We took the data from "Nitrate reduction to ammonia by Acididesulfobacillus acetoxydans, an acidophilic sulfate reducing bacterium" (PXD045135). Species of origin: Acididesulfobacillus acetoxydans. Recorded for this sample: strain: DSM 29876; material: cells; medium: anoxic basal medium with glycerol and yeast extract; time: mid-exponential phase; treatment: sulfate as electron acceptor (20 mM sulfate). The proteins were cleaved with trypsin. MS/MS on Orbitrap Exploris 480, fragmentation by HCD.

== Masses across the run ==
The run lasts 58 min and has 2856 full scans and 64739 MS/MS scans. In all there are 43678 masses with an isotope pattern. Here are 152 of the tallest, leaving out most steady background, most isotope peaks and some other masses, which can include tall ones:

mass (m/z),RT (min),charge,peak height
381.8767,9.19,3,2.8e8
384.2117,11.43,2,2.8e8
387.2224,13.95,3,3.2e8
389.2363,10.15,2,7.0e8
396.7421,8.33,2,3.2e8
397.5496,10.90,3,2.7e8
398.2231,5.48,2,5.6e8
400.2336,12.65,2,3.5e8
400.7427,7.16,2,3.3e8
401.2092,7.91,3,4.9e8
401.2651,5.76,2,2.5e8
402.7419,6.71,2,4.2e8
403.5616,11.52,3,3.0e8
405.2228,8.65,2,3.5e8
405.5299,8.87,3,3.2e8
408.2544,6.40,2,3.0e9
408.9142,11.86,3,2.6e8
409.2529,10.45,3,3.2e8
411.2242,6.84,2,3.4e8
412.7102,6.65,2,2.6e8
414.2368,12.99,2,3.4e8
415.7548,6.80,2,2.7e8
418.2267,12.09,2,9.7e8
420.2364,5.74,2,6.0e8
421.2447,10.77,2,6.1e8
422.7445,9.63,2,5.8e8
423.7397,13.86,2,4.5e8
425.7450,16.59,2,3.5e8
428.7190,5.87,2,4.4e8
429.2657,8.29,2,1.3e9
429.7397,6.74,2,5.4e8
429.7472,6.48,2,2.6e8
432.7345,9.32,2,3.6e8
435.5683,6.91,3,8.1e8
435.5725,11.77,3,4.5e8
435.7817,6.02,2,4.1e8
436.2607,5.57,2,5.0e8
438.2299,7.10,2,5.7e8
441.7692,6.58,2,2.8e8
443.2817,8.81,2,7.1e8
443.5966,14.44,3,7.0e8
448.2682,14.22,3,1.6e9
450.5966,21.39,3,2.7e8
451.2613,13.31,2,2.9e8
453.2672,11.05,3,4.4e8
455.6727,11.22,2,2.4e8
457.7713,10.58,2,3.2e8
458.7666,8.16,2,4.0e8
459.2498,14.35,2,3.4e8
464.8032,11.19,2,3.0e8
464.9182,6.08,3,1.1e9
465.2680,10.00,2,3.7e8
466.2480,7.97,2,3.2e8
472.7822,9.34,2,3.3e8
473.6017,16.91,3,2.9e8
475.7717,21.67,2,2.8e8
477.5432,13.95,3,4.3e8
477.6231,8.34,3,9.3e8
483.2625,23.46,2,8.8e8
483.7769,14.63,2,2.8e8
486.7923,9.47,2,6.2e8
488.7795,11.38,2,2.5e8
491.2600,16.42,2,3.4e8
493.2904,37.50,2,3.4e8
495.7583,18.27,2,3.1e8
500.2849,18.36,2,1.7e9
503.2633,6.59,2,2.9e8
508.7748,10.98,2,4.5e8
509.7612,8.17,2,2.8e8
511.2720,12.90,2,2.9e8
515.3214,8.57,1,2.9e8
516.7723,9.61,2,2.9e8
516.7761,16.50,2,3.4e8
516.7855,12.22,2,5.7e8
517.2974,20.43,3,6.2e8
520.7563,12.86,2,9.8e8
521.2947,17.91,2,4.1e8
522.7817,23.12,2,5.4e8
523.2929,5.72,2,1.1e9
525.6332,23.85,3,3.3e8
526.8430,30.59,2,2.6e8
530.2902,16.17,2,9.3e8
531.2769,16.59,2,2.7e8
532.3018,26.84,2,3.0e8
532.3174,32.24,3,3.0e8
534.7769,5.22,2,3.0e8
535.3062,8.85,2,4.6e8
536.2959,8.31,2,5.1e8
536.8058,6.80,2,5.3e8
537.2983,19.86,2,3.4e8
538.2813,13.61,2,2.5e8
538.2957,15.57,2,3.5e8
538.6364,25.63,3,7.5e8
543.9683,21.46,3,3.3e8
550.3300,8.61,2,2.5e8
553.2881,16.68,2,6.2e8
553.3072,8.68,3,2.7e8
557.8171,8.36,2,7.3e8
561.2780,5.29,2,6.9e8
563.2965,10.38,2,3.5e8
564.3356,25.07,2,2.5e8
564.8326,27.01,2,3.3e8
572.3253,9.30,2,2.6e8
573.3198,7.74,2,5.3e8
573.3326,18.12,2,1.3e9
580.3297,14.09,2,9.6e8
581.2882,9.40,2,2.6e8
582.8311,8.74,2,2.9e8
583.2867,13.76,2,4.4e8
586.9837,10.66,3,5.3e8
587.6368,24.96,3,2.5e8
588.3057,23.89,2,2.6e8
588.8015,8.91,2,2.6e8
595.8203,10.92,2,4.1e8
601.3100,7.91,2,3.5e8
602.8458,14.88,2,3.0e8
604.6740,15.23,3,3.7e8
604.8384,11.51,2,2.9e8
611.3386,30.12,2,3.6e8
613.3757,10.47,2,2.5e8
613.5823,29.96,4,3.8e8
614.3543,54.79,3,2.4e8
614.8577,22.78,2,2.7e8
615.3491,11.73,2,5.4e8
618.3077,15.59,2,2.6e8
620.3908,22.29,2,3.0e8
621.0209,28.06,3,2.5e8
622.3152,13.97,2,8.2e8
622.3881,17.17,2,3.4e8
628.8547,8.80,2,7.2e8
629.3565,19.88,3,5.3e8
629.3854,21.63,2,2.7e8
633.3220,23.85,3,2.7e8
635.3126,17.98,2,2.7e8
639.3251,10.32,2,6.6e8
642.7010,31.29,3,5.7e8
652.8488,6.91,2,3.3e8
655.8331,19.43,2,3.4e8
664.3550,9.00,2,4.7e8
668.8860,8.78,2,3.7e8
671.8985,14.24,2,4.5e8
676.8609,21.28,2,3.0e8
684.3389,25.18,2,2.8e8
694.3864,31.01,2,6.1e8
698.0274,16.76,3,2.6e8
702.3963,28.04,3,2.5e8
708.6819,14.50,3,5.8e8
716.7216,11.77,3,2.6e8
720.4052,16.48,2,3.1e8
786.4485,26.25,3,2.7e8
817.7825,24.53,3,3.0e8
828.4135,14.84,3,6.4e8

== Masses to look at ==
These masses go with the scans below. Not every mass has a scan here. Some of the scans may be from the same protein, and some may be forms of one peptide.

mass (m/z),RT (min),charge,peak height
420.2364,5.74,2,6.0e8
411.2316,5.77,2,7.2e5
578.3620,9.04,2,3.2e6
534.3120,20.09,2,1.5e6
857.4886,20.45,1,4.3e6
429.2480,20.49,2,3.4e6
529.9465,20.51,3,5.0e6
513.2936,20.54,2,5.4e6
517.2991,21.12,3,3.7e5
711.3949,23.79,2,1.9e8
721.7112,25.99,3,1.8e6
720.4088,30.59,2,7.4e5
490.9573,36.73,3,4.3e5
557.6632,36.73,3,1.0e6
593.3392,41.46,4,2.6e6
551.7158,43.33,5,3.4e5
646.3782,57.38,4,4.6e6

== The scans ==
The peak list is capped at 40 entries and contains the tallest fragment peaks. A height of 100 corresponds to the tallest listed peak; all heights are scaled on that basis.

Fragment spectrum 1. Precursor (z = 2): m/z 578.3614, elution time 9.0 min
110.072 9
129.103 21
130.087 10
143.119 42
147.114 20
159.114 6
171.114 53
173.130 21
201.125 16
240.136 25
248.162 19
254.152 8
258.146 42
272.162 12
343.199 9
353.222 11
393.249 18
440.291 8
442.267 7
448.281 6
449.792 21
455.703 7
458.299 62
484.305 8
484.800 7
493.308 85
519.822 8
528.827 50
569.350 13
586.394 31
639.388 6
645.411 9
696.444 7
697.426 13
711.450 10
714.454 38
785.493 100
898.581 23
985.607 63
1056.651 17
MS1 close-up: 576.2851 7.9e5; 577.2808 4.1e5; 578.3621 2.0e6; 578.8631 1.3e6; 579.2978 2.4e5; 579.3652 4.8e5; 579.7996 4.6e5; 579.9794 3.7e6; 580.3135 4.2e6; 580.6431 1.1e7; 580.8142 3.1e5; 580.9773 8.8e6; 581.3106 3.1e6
What each peak is: 147.114 y1 +K; 248.162 y2 +T; 458.299 y4 +PL; 586.394 y5 +K; 714.454 y6 +Q; 785.493 y7 +A; 393.249 y7++; 898.581 y8 +L; 449.792 y8++; 985.607 y9 +S; 493.308 y9++; 1056.651 y10 +A; 528.827 y10++; 171.114 b2 +VA; 258.146 b3 +S; 442.267 b5 +LA; 129.103 y1-H2O; 130.087 y1-NH3; 440.291 y4-H2O; 696.444 y6-H2O; 697.426 y6-NH3; 484.305 y9-H2O++; 484.800 y9-NH3++; 519.822 y10-H2O++; 240.136 b3-H2O; 353.222 b4-H2O; 143.119 a2; 569.350 prec-H2O++; 173.130 int. SL-CO; 201.125 int. SL; 254.152 int. ASL-H2O; 272.162 int. ASL; 343.199 int. ASLA
Proposed peptide: VASLAQKPLTK
Assignment confidence: 99%
Other candidates: none in contention
Protein: Lactate utilization protein B (DEACI_1652, A0A8S0W7P8)

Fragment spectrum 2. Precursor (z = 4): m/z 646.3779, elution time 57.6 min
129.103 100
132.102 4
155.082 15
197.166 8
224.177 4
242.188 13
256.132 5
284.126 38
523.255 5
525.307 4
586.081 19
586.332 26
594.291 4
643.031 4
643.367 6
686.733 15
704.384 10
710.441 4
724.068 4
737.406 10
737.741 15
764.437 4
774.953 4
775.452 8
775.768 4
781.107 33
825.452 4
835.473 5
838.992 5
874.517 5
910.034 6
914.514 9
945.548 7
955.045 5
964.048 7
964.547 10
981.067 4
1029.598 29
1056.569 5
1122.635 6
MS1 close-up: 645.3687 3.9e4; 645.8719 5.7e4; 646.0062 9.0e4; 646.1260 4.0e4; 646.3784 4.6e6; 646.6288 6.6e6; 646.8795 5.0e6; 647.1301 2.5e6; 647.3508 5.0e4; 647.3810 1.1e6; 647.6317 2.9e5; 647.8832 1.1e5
What each peak is: 132.102 y1 +L; 825.452 y7; 710.441 y12++; 774.953 y13++ +E; 838.992 y14++ +Q; 874.517 y15++ +A; 910.034 y16++ +A; 945.548 y17++ +A; 981.067 y18++ +A; 1029.598 y19++ +P; 686.733 y19+++; 1122.635 y21++ +GE; 781.107 y22+++ +P; 586.081 y22++++; 242.188 b2 +KI; 525.307 b5 +PGE; 764.437 b8 +PAA; 835.473 b9 +A; 224.177 b2-H2O; 284.126 int. PGE; 523.255 int. PGEPAA; 586.332 y22++++ M+1; 775.452 y13++ M+1
Proposed peptide: KIPGEPAAAAQELVRLLHEEAKVL
Assignment confidence: 99%
Other candidates: none in contention
Protein: Electron transfer flavoprotein subunit beta (DEACI_0459, A0A8S0X370)

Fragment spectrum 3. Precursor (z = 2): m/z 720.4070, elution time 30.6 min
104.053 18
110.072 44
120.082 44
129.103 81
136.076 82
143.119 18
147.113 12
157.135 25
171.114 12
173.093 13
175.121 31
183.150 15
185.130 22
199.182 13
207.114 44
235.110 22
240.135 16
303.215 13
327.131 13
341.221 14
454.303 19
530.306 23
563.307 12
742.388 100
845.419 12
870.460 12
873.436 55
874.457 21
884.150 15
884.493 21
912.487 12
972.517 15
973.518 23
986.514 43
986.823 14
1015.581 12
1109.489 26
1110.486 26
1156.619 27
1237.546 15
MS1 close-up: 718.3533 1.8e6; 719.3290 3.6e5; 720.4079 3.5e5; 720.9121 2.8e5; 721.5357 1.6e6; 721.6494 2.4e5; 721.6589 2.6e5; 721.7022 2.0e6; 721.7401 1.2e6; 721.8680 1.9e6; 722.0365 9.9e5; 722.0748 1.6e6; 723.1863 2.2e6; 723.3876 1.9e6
What each peak is: 175.121 y1 +R; 530.306 y5; 742.388 y7 +PD; 873.436 y8 +M; 986.514 y9 +L; 1156.619 y11 +GL; 185.130 b2 +IA; 341.221 b4 +VG; 454.303 b5 +L; 157.135 a2; 104.053 Imm-M
Proposed peptide: IAVGLLMPDAGQVR
Assignment confidence: 99%
Other candidates: none in contention
Protein: ABC transporter (DEACI_0903, A0A8S0W4Y7)

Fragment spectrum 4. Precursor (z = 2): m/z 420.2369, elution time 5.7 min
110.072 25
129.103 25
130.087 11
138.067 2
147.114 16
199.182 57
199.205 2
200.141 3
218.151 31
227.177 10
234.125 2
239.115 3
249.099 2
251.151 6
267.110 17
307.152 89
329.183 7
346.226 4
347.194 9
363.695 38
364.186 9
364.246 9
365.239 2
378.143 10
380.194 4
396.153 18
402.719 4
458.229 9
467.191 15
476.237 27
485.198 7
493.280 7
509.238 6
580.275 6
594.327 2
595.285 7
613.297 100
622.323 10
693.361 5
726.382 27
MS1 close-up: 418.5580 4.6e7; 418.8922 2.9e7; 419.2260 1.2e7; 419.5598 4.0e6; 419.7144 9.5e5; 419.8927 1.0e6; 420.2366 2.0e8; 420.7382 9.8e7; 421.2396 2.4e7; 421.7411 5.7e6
What each peak is: 147.114 y1 +K; 218.151 y2 +A; 347.194 y3 +E; 476.237 y4 +E; 613.297 y5 +H; 307.152 y5++; 726.382 y6 +L; 363.695 y6++; 227.177 b2 +LL; 493.280 b4 +HE; 622.323 b5 +E; 693.361 b6 +A; 129.103 y1-H2O; 130.087 y1-NH3; 200.141 y2-H2O; 329.183 y3-H2O; 458.229 y4-H2O; 595.285 y5-H2O; 346.226 b3-H2O; 199.182 a2; 594.327 a5; 239.115 int. HE-CO; 249.099 int. HE-H2O; 251.151 int. LH; 267.110 int. HE; 378.143 int. HEE-H2O; 380.194 int. LHE; 396.153 int. HEE; 467.191 int. HEEA; 509.238 int. LHEE; 110.072 Imm-H
Proposed peptide: LLHEEAK
Assignment confidence: 99%
Other candidates: none in contention
Protein: Electron transfer flavoprotein subunit beta (DEACI_0459, A0A8S0X370)

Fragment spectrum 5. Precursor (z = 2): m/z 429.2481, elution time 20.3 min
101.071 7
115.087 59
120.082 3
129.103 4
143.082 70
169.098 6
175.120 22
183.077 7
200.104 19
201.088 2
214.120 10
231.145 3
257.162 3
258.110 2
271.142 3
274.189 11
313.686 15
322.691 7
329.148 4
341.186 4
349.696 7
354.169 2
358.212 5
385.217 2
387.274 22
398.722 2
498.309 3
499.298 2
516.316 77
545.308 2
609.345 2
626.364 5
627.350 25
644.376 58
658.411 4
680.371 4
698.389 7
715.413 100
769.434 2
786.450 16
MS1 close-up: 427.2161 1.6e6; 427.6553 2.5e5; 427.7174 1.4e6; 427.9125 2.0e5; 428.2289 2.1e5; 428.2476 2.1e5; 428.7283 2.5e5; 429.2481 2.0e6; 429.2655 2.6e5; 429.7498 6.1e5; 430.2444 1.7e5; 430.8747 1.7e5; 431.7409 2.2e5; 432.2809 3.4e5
What each peak is: 175.120 y1 +R; 274.189 y2 +V; 387.274 y3 +L; 516.316 y4 +E; 644.376 y5 +Q; 322.691 y5++; 715.413 y6 +A; 358.212 y6++; 786.450 y7 +A; 143.082 b2 +AA; 214.120 b3 +A; 257.162 y2-NH3; 498.309 y4-H2O; 626.364 y5-H2O; 627.350 y5-NH3; 313.686 y5-H2O++; 698.389 y6-NH3; 349.696 y6-NH3++; 385.217 y7-NH3++; 115.087 a2; 200.104 int. AQ; 258.110 int. QE; 271.142 int. AAQ; 329.148 int. AQE; 101.071 Imm-Q
Proposed peptide: AAAQELVR
Assignment confidence: 99%
Other candidates: none in contention
Protein: Electron transfer flavoprotein subunit beta (DEACI_0459, A0A8S0X370)

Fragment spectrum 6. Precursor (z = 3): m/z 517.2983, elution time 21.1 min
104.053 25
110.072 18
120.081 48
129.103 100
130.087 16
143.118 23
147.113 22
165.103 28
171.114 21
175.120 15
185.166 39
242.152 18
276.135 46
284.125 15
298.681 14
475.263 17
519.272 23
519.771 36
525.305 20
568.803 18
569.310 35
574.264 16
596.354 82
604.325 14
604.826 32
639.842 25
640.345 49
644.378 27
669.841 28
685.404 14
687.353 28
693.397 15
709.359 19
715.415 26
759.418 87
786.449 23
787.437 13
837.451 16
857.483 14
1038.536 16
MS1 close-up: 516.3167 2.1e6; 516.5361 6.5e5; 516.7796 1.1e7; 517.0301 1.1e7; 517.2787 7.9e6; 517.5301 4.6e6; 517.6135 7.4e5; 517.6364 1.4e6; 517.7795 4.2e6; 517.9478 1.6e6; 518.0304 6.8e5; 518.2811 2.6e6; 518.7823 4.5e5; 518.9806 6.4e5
Against scan 5, the neutral mass is about 692.39 Da heavier. Shared peaks include that scan's y1, y5, y6 and y7.
What each peak is: 175.120 y1 +R; 644.378 y5; 715.415 y6 +A; 786.449 y7 +A; 857.483 y8 +A; 525.305 b5; 693.397 b7 +PA; 568.803 y11-H2O++; 569.310 y11-NH3++
Proposed peptide: KIPGEPAAAAQELVR
Assignment confidence: 90%
Other candidates: none in contention
Protein: Electron transfer flavoprotein subunit beta (DEACI_0459, A0A8S0X370)
Likely also present: MNKAELVAAVAEKTDMSKK [z=4] - 147.113 y1; 574.264 b5; 687.353 b6; 709.359 y6; 837.451 y7

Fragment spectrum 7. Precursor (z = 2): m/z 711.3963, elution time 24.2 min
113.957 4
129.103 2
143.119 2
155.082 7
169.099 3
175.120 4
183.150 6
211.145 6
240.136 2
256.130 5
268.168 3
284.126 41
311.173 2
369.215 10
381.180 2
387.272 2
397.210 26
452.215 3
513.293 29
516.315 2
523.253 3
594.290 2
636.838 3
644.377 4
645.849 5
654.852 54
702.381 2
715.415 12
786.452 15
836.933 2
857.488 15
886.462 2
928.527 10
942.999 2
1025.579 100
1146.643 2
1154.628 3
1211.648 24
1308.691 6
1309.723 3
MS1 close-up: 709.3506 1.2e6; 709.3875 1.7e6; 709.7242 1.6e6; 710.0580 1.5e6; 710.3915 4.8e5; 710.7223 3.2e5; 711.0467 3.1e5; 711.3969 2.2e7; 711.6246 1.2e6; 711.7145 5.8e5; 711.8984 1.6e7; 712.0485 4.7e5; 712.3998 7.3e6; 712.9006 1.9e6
Relative to scan 6, the neutral mass is about 128.10 Da lighter. The peaks in common include that scan's y1, y5, y6, y7 and y8. Shifted by that mass: scan 6's b5 to 397.210 (b4 here).
What each peak is: 175.120 y1 +R; 387.272 y3 +LV; 516.315 y4 +E; 644.377 y5 +Q; 715.415 y6 +A; 786.452 y7 +A; 857.488 y8 +A; 928.527 y9 +A; 1025.579 y10 +P; 513.293 y10++; 1154.628 y11 +E; 1211.648 y12 +G; 1308.691 y13 +P; 654.852 y13++; 211.145 b2 +IP; 268.168 b3 +G; 397.210 b4 +E; 645.849 y13-H2O++; 183.150 a2; 369.215 a4; 155.082 int. PG; 169.099 int. PA; 240.136 int. PAA; 284.126 int. PGE; 311.173 int. PAAA; 381.180 int. PGEP; 452.215 int. PGEPA; 523.253 int. PGEPAA
Proposed peptide: IPGEPAAAAQELVR
Assignment confidence: 99%
Other candidates: none in contention
Protein: Electron transfer flavoprotein subunit beta (DEACI_0459, A0A8S0X370)

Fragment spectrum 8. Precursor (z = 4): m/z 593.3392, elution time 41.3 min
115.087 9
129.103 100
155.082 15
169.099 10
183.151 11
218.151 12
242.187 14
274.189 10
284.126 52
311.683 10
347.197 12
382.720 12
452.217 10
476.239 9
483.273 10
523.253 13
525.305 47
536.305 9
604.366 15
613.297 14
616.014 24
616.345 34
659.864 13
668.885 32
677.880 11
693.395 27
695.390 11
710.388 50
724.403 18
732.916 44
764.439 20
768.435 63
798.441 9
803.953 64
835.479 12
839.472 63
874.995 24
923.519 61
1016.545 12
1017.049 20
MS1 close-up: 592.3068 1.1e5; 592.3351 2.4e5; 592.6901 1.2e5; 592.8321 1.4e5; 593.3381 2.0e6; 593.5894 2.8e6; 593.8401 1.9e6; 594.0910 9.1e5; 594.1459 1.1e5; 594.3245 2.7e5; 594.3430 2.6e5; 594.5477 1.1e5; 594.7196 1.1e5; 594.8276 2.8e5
Compared with scan 2, the neutral mass is about 212.15 Da lighter. Recurring here: scan 2's b2, b5, b8 and b9. Moved by the same mass, divided by the ion's charge: scan 2's y7 to 613.297 (y5 here), y12++ to 604.366 (y10++ here), y13++ to 668.885 (y11++ here), y14++ to 732.916 (y12++ here), y15++ to 768.435 (y13++ here).
What each peak is: 218.151 y2 +AK; 347.197 y3 +E; 476.239 y4 +E; 613.297 y5 +H; 839.472 y7 +LL; 604.366 y10++ +LVR; 668.885 y11++ +E; 732.916 y12++ +Q; 768.435 y13++ +A; 803.953 y14++ +A; 536.305 y14+++; 874.995 y16++ +AA; 923.519 y17++ +P; 616.014 y17+++; 1016.545 y19++ +GE; 710.388 y20+++ +P; 242.187 b2 +KI; 525.305 b5 +PGE; 311.683 b6++ +P; 693.395 b7 +A; 764.439 b8 +A; 382.720 b8++; 835.479 b9 +A; 129.103 y1-H2O; 724.403 y12-NH3++; 155.082 int. PG; 169.099 int. PA; 284.126 int. PGE; 452.217 int. PGEPA; 523.253 int. PGEPAA; 616.345 y17+++ M+1; 1017.049 y19++ M+1
Proposed peptide: KIPGEPAAAAQELVRLLHEEAK
Assignment confidence: 99%
Other candidates: none in contention
Protein: Electron transfer flavoprotein subunit beta (DEACI_0459, A0A8S0X370)

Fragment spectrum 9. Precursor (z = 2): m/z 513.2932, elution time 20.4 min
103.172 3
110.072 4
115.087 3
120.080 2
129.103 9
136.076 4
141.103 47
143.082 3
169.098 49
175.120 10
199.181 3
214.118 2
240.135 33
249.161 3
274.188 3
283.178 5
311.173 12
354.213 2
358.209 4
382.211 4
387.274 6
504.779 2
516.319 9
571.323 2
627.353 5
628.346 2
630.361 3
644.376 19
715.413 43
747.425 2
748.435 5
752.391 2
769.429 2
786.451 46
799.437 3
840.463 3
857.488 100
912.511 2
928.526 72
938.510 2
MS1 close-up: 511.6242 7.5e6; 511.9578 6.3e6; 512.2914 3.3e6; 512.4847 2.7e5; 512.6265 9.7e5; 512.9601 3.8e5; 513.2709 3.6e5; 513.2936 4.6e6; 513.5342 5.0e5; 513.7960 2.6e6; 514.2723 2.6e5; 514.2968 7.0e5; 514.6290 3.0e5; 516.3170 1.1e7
Relative to scan 5, the neutral mass is about 168.09 Da heavier. Shared peaks include that scan's y1, y2, y3, y4, y5, y6, y6++ and y7. Shifted by that mass: that scan's b2 to 311.173 (b4 here), b3 to 382.211 (b5 here).
What each peak is: 175.120 y1 +R; 274.188 y2 +V; 387.274 y3 +L; 516.319 y4 +E; 644.376 y5 +Q; 715.413 y6 +A; 358.209 y6++; 786.451 y7 +A; 857.488 y8 +A; 928.526 y9 +A; 169.098 b2 +PA; 240.135 b3 +A; 311.173 b4 +A; 382.211 b5 +A; 752.391 b8 +QEL; 627.353 y5-NH3; 769.429 y7-NH3; 840.463 y8-NH3; 141.103 a2; 283.178 a4; 354.213 a5; 504.779 prec-NH3++; 115.087 int. AA-CO; 143.082 int. AA; 214.118 int. AAA
Proposed peptide: PAAAAQELVR
Assignment confidence: 99%
Other candidates: none in contention
Protein: Electron transfer flavoprotein subunit beta (DEACI_0459, A0A8S0X370)

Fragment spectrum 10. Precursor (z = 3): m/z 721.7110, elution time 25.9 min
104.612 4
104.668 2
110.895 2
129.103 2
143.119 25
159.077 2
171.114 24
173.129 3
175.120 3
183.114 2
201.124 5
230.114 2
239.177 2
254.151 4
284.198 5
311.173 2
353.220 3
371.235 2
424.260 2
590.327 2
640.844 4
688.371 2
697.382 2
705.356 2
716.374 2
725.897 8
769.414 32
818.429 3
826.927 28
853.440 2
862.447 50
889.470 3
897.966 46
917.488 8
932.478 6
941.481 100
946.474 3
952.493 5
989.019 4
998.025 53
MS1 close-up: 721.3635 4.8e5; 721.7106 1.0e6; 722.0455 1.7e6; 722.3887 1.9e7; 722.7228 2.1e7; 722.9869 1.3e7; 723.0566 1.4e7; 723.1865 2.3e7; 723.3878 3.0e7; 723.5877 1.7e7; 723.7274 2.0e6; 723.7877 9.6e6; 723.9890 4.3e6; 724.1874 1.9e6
What each peak is: 175.120 y1 +R; 590.327 y5; 705.356 y6 +D; 818.429 y7 +L; 889.470 y8 +A; 989.019 y17++; 371.235 y3-H2O; 159.077 a2
Proposed peptide: ADQEFKGKIEQALDNSTLR
Assignment confidence: 90%
Other candidates: none in contention
Protein: Lactate utilization protein B (DEACI_1652, A0A8S0W7P8)

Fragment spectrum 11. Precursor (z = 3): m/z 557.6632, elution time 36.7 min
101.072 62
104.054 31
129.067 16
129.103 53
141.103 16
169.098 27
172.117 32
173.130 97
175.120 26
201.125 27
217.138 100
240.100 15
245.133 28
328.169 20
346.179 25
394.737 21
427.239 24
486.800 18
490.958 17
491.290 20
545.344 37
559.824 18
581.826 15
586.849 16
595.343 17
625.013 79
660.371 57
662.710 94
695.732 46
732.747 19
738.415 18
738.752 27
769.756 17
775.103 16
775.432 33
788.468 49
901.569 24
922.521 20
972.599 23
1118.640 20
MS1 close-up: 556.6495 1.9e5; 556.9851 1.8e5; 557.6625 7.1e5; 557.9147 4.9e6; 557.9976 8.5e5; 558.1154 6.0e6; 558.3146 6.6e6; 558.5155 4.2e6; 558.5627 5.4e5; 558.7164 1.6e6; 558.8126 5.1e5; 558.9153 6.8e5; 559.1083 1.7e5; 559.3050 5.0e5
What each peak is: 922.521 y7; 1118.640 y9 +PV; 559.824 y9++; 595.343 y10++ +A; 490.958 y13+++ +PAI; 201.125 b2 +SL; 129.103 y1-H2O; 173.130 a2; 491.290 y13+++ M+1
Proposed peptide: SLPAIAPVPFRDIFK
Assignment confidence: 90%
Other candidates: none in contention
Protein: Lactate utilization protein B (DEACI_1652, A0A8S0W7P8)
Likely also present: MITVQQVITDRDTLAQALKDKIER [z=5] - 175.120 y1; 245.133 b2; 346.179 b3; 545.344 y4; 660.371 y5; 788.468 y6

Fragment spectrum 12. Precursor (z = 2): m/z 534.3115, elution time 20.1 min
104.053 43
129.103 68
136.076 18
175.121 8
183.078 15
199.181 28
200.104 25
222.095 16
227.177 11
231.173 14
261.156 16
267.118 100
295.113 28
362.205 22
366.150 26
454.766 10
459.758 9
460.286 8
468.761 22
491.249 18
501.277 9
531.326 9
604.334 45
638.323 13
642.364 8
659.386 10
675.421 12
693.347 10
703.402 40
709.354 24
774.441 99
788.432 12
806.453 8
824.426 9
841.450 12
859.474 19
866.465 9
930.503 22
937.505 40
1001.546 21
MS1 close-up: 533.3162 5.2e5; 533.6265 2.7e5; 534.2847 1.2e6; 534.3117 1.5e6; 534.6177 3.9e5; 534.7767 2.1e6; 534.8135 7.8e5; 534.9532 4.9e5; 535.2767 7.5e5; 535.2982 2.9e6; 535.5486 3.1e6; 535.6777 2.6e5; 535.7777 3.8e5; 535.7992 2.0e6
What each peak is: 231.173 y2 +VL; 841.450 y7; 227.177 b2 +LL; 638.323 b5 +H[+15.9949]EE; 709.354 b6 +A; 468.761 b8++ +KV; 824.426 y7-NH3; 937.505 y8-NH3; 459.758 b8-H2O++; 199.181 a2
Proposed peptide: LLH[+15.9949]EEAKVL
Assignment confidence: 65%
Other candidates: anything else (prob. 35%)
Protein: Electron transfer flavoprotein subunit beta (DEACI_0459, A0A8S0X370), if the peptide is right

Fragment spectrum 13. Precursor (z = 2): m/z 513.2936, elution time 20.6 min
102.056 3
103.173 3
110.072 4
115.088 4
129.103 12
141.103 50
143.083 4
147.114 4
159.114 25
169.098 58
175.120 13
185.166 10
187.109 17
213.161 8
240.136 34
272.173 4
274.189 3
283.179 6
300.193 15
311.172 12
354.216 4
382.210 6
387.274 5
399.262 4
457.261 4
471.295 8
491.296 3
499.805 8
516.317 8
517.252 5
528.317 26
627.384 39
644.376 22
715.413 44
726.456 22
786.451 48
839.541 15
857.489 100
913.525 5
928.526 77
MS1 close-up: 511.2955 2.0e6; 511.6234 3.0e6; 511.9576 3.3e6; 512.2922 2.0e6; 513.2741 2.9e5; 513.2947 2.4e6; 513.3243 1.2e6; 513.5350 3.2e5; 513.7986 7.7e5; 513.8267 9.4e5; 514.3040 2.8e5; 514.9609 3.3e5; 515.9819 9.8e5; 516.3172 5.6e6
The same precursor as scan 9 and at about the same time. Shared peaks include that scan's y2, y3, y4, y5, y6, y7, y8 and y9.
What each peak is: 175.120 y1 +R; 274.189 y2 +V; 387.274 y3 +L; 516.317 y4 +E; 644.376 y5 +Q; 715.413 y6 +A; 786.451 y7 +A; 857.489 y8 +A; 928.526 y9 +A; 169.098 b2 +PA; 240.136 b3 +A; 311.172 b4 +A; 382.210 b5 +A; 141.103 a2; 283.179 a4; 354.216 a5; 115.088 int. AA-CO; 143.083 int. AA; 185.166 int. LV-CO; 213.161 int. LV; 102.056 Imm-E
Proposed peptide: PAAAAQELVR
Assignment confidence: 99%
Other candidates: none in contention
Protein: Electron transfer flavoprotein subunit beta (DEACI_0459, A0A8S0X370)

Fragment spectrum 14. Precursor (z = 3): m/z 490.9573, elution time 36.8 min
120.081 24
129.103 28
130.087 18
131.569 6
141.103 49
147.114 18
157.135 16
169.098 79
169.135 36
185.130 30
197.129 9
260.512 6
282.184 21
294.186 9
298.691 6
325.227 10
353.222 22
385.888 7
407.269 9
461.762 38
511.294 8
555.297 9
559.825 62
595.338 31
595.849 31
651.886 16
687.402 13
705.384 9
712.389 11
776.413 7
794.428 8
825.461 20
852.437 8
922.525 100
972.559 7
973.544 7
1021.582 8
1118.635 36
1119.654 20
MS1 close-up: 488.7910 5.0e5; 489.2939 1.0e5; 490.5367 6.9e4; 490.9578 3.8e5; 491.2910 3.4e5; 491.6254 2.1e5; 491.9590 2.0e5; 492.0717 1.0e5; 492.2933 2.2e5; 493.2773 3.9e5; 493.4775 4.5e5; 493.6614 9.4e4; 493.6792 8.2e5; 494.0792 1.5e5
Relative to scan 11, the neutral mass is about 200.12 Da lighter. The two peak together, so the shorter may have broken off the longer in the ion source. Shared peaks include that scan's y7, y9, y9++ and y10++.
What each peak is: 147.114 y1 +K; 294.186 y2 +F; 407.269 y3 +I; 825.461 y6 +FRD; 922.525 y7 +P; 461.762 y7++; 1021.582 y8 +V; 511.294 y8++; 1118.635 y9 +P; 559.825 y9++; 595.338 y10++ +A; 651.886 y11++ +I; 687.402 y12++ +A; 169.098 b2 +PA; 282.184 b3 +I; 353.222 b4 +A; 129.103 y1-H2O; 130.087 y1-NH3; 141.103 a2; 325.227 a4; 157.135 int. AI-CO; 169.135 int. PV-CO; 185.130 int. AI; 197.129 int. PV; 776.413 int. PFRDIF; 120.081 Imm-F
Proposed peptide: PAIAPVPFRDIFK
Assignment confidence: 99%
Other candidates: none in contention
Protein: Lactate utilization protein B (DEACI_1652, A0A8S0W7P8)

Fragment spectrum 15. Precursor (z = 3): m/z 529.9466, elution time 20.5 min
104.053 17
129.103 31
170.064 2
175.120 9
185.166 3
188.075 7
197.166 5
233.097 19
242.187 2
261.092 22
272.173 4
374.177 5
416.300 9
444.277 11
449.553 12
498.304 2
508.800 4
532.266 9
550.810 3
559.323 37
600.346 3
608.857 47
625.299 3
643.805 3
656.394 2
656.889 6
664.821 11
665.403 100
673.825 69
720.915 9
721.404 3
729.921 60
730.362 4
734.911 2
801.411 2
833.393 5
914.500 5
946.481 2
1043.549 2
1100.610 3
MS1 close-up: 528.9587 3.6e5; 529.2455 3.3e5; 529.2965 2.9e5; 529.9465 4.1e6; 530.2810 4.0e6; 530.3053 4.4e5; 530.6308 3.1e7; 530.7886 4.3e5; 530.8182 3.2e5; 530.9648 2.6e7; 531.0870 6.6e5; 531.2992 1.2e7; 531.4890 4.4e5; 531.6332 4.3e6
What each peak is: nothing assigned
Proposed peptide: no reliable match

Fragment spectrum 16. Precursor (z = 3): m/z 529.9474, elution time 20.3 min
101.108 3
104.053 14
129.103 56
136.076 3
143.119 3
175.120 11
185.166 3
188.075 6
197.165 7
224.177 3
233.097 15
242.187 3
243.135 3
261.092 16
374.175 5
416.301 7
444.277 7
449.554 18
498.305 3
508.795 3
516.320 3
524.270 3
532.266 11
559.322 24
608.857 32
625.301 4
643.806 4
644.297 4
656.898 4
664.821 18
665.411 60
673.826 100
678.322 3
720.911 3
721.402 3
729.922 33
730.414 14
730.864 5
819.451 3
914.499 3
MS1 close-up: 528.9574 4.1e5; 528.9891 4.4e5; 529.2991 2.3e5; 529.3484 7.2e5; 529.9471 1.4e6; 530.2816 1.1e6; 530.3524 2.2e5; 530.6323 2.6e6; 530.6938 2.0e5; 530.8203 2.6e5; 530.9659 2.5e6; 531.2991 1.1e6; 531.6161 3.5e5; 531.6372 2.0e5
What each peak is: 175.120 y1 +R; 532.266 y10++; 625.301 y12++ +GE; 673.826 y13++ +P; 449.554 y13+++; 242.187 b2 +KI; 664.821 y13-H2O++; 224.177 b2-H2O; 101.108 a1; 524.270 prec-NH3+++
Proposed peptide: KIPGEPAAAAQELVR, carrying a calcium ion in place of two protons (+37.947 Da) at an undetermined site
Assignment confidence: 25%
Other candidates: anything else (prob. 75%)
Protein: Electron transfer flavoprotein subunit beta (DEACI_0459, A0A8S0X370), if the peptide is right

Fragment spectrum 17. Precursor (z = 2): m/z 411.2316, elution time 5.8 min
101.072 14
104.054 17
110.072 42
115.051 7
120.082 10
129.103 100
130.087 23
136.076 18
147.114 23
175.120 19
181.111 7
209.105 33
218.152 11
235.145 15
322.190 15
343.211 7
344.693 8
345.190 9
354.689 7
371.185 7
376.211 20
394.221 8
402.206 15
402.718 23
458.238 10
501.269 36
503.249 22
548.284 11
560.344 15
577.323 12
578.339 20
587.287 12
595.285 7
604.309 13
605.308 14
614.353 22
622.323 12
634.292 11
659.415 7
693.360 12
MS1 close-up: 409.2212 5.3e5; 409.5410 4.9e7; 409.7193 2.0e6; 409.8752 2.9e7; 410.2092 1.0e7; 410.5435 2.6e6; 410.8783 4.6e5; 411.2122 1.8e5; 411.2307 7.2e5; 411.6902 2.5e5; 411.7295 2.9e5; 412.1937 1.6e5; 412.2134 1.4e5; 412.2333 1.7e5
What each peak is: 147.114 y1 +K; 218.152 y2 +A; 595.285 y5 +HE[-18.0106]E; 354.689 y6++ +L; 604.309 b5; 129.103 y1-H2O; 130.087 y1-NH3; 402.718 prec-NH3++; 110.072 Imm-H
Proposed peptide: LLHE[-18.0106]EAK
Assignment confidence: 50%
Other candidates: LLHEE[-18.0106]AK (prob. 40%)
Protein: Electron transfer flavoprotein subunit beta (DEACI_0459, A0A8S0X370)

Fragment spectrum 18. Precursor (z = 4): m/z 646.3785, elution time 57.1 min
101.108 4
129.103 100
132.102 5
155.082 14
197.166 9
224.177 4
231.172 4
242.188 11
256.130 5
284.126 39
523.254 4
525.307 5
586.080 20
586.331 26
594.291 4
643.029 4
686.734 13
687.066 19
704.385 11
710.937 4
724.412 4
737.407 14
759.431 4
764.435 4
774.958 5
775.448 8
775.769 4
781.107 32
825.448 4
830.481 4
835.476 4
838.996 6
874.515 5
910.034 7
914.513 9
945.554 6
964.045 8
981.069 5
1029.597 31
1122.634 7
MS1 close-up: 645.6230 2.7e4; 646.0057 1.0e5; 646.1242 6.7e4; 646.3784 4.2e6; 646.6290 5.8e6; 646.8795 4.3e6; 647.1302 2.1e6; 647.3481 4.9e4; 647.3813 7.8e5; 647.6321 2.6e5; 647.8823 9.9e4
Same precursor as scan 2. Recurring here: that scan's y16++, y17++, y18++, y19++, y19+++, y21++, y22+++ and y22++++.
What each peak is: 132.102 y1 +L; 231.172 y2 +V; 825.448 y7; 774.958 y13++; 838.996 y14++ +Q; 874.515 y15++ +A; 910.034 y16++ +A; 945.554 y17++ +A; 981.069 y18++ +A; 1029.597 y19++ +P; 686.734 y19+++; 1122.634 y21++ +GE; 781.107 y22+++ +P; 586.080 y22++++; 242.188 b2 +KI; 525.307 b5 +PGE; 764.435 b8 +PAA; 835.476 b9 +A; 830.481 y14-NH3++; 224.177 b2-H2O; 101.108 a1; 284.126 int. PGE; 523.254 int. PGEPAA; 586.331 y22++++ M+1; 687.066 y19+++ M+1
Proposed peptide: KIPGEPAAAAQELVRLLHEEAKVL
Assignment confidence: 99%
Other candidates: none in contention
Protein: Electron transfer flavoprotein subunit beta (DEACI_0459, A0A8S0X370)

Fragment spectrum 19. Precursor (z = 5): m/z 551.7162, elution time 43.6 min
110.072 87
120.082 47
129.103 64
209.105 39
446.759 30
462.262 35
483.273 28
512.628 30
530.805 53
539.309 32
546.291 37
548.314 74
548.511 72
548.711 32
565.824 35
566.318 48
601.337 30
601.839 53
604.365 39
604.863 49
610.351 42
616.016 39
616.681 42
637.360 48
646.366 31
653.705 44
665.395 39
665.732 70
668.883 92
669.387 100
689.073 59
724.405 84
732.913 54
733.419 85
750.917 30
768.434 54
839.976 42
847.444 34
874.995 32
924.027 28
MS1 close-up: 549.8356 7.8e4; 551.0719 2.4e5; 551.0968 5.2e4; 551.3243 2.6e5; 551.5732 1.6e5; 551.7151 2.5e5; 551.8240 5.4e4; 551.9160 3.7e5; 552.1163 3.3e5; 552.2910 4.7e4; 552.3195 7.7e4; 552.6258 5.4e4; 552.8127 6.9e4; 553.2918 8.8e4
Relative to scan 8, the neutral mass is about 384.22 Da heavier. Recurring here: scan 8's y10++, y11++, y12++, y13++, y16++ and y17+++.
What each peak is: 604.365 y10++; 668.883 y11++ +E; 732.913 y12++ +Q; 768.434 y13++ +A; 512.628 y13+++; 874.995 y16++ +AAA; 616.016 y17+++ +P; 539.309 b11++; 610.351 b13++ +AA; 129.103 y1-H2O; 724.405 y12-NH3++; 446.759 b9-NH3++; 530.805 b11-NH3++; 565.824 b12-H2O++; 566.318 b12-NH3++; 601.337 b13-H2O++; 601.839 b13-NH3++; 637.360 b14-NH3++; 548.314 prec-NH3^5; 110.072 Imm-H; 548.511 prec-NH3^5 M+1; 548.711 prec-NH3^5 M+2; 604.863 y10++ M+1; 669.387 y11++ M+1; 733.419 y12++ M+1
Proposed peptide: QAGKKIPGEPAAAAQELVRLLHEEAK
Assignment confidence: 90%
Other candidates: none in contention
Protein: Electron transfer flavoprotein subunit beta (DEACI_0459, A0A8S0X370)

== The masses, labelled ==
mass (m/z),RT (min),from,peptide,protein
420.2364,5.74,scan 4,LLHEEAK,Electron transfer flavoprotein subunit beta (A0A8S0X370)
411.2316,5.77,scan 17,LLHE[-18.0106]EAK (site uncertain),Electron transfer flavoprotein subunit beta (A0A8S0X370)
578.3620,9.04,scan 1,VASLAQKPLTK,Lactate utilization protein B (A0A8S0W7P8)
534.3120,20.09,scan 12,LLH[+15.9949]EEAKVL (uncertain),"Electron transfer flavoprotein subunit beta (A0A8S0X370), if the peptide is right"
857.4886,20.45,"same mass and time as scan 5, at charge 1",AAAQELVR,Electron transfer flavoprotein subunit beta (A0A8S0X370)
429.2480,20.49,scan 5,AAAQELVR,Electron transfer flavoprotein subunit beta (A0A8S0X370)
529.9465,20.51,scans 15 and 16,"KIPGEPAAAAQELVR plus a calcium ion in place of two protons (+37.947 Da), site not determined (only a guess)","Electron transfer flavoprotein subunit beta (A0A8S0X370), if the peptide is right"
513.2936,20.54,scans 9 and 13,PAAAAQELVR,Electron transfer flavoprotein subunit beta (A0A8S0X370)
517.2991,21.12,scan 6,KIPGEPAAAAQELVR,Electron transfer flavoprotein subunit beta (A0A8S0X370)
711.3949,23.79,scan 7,IPGEPAAAAQELVR,Electron transfer flavoprotein subunit beta (A0A8S0X370)
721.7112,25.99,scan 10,ADQEFKGKIEQALDNSTLR,Lactate utilization protein B (A0A8S0W7P8)
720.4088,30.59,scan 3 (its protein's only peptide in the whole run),IAVGLLMPDAGQVR,ABC transporter (A0A8S0W4Y7) (rests on one peptide)
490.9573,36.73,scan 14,PAIAPVPFRDIFK,Lactate utilization protein B (A0A8S0W7P8)
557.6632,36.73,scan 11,SLPAIAPVPFRDIFK,Lactate utilization protein B (A0A8S0W7P8)
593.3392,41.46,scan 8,KIPGEPAAAAQELVRLLHEEAK,Electron transfer flavoprotein subunit beta (A0A8S0X370)
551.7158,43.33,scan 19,QAGKKIPGEPAAAAQELVRLLHEEAK,Electron transfer flavoprotein subunit beta (A0A8S0X370)
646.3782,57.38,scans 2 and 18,KIPGEPAAAAQELVRLLHEEAKVL,Electron transfer flavoprotein subunit beta (A0A8S0X370)

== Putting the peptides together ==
- Scans 1, 10, 11 and 14: 4 peptides of Lactate utilization protein B (DEACI_1652, A0A8S0W7P8). These scans cover residues 2-20, 417-427 and 447-461 of its 722 residues.
- Scans 2, 4, 5, 6, 7, 8, 9, 13, 17, 18 and 19: 8 peptides of Electron transfer flavoprotein subunit beta (DEACI_0459, A0A8S0X370). These scans cover residues 230-257 of its 257 residues. Scans 12 and 16 may belong here too.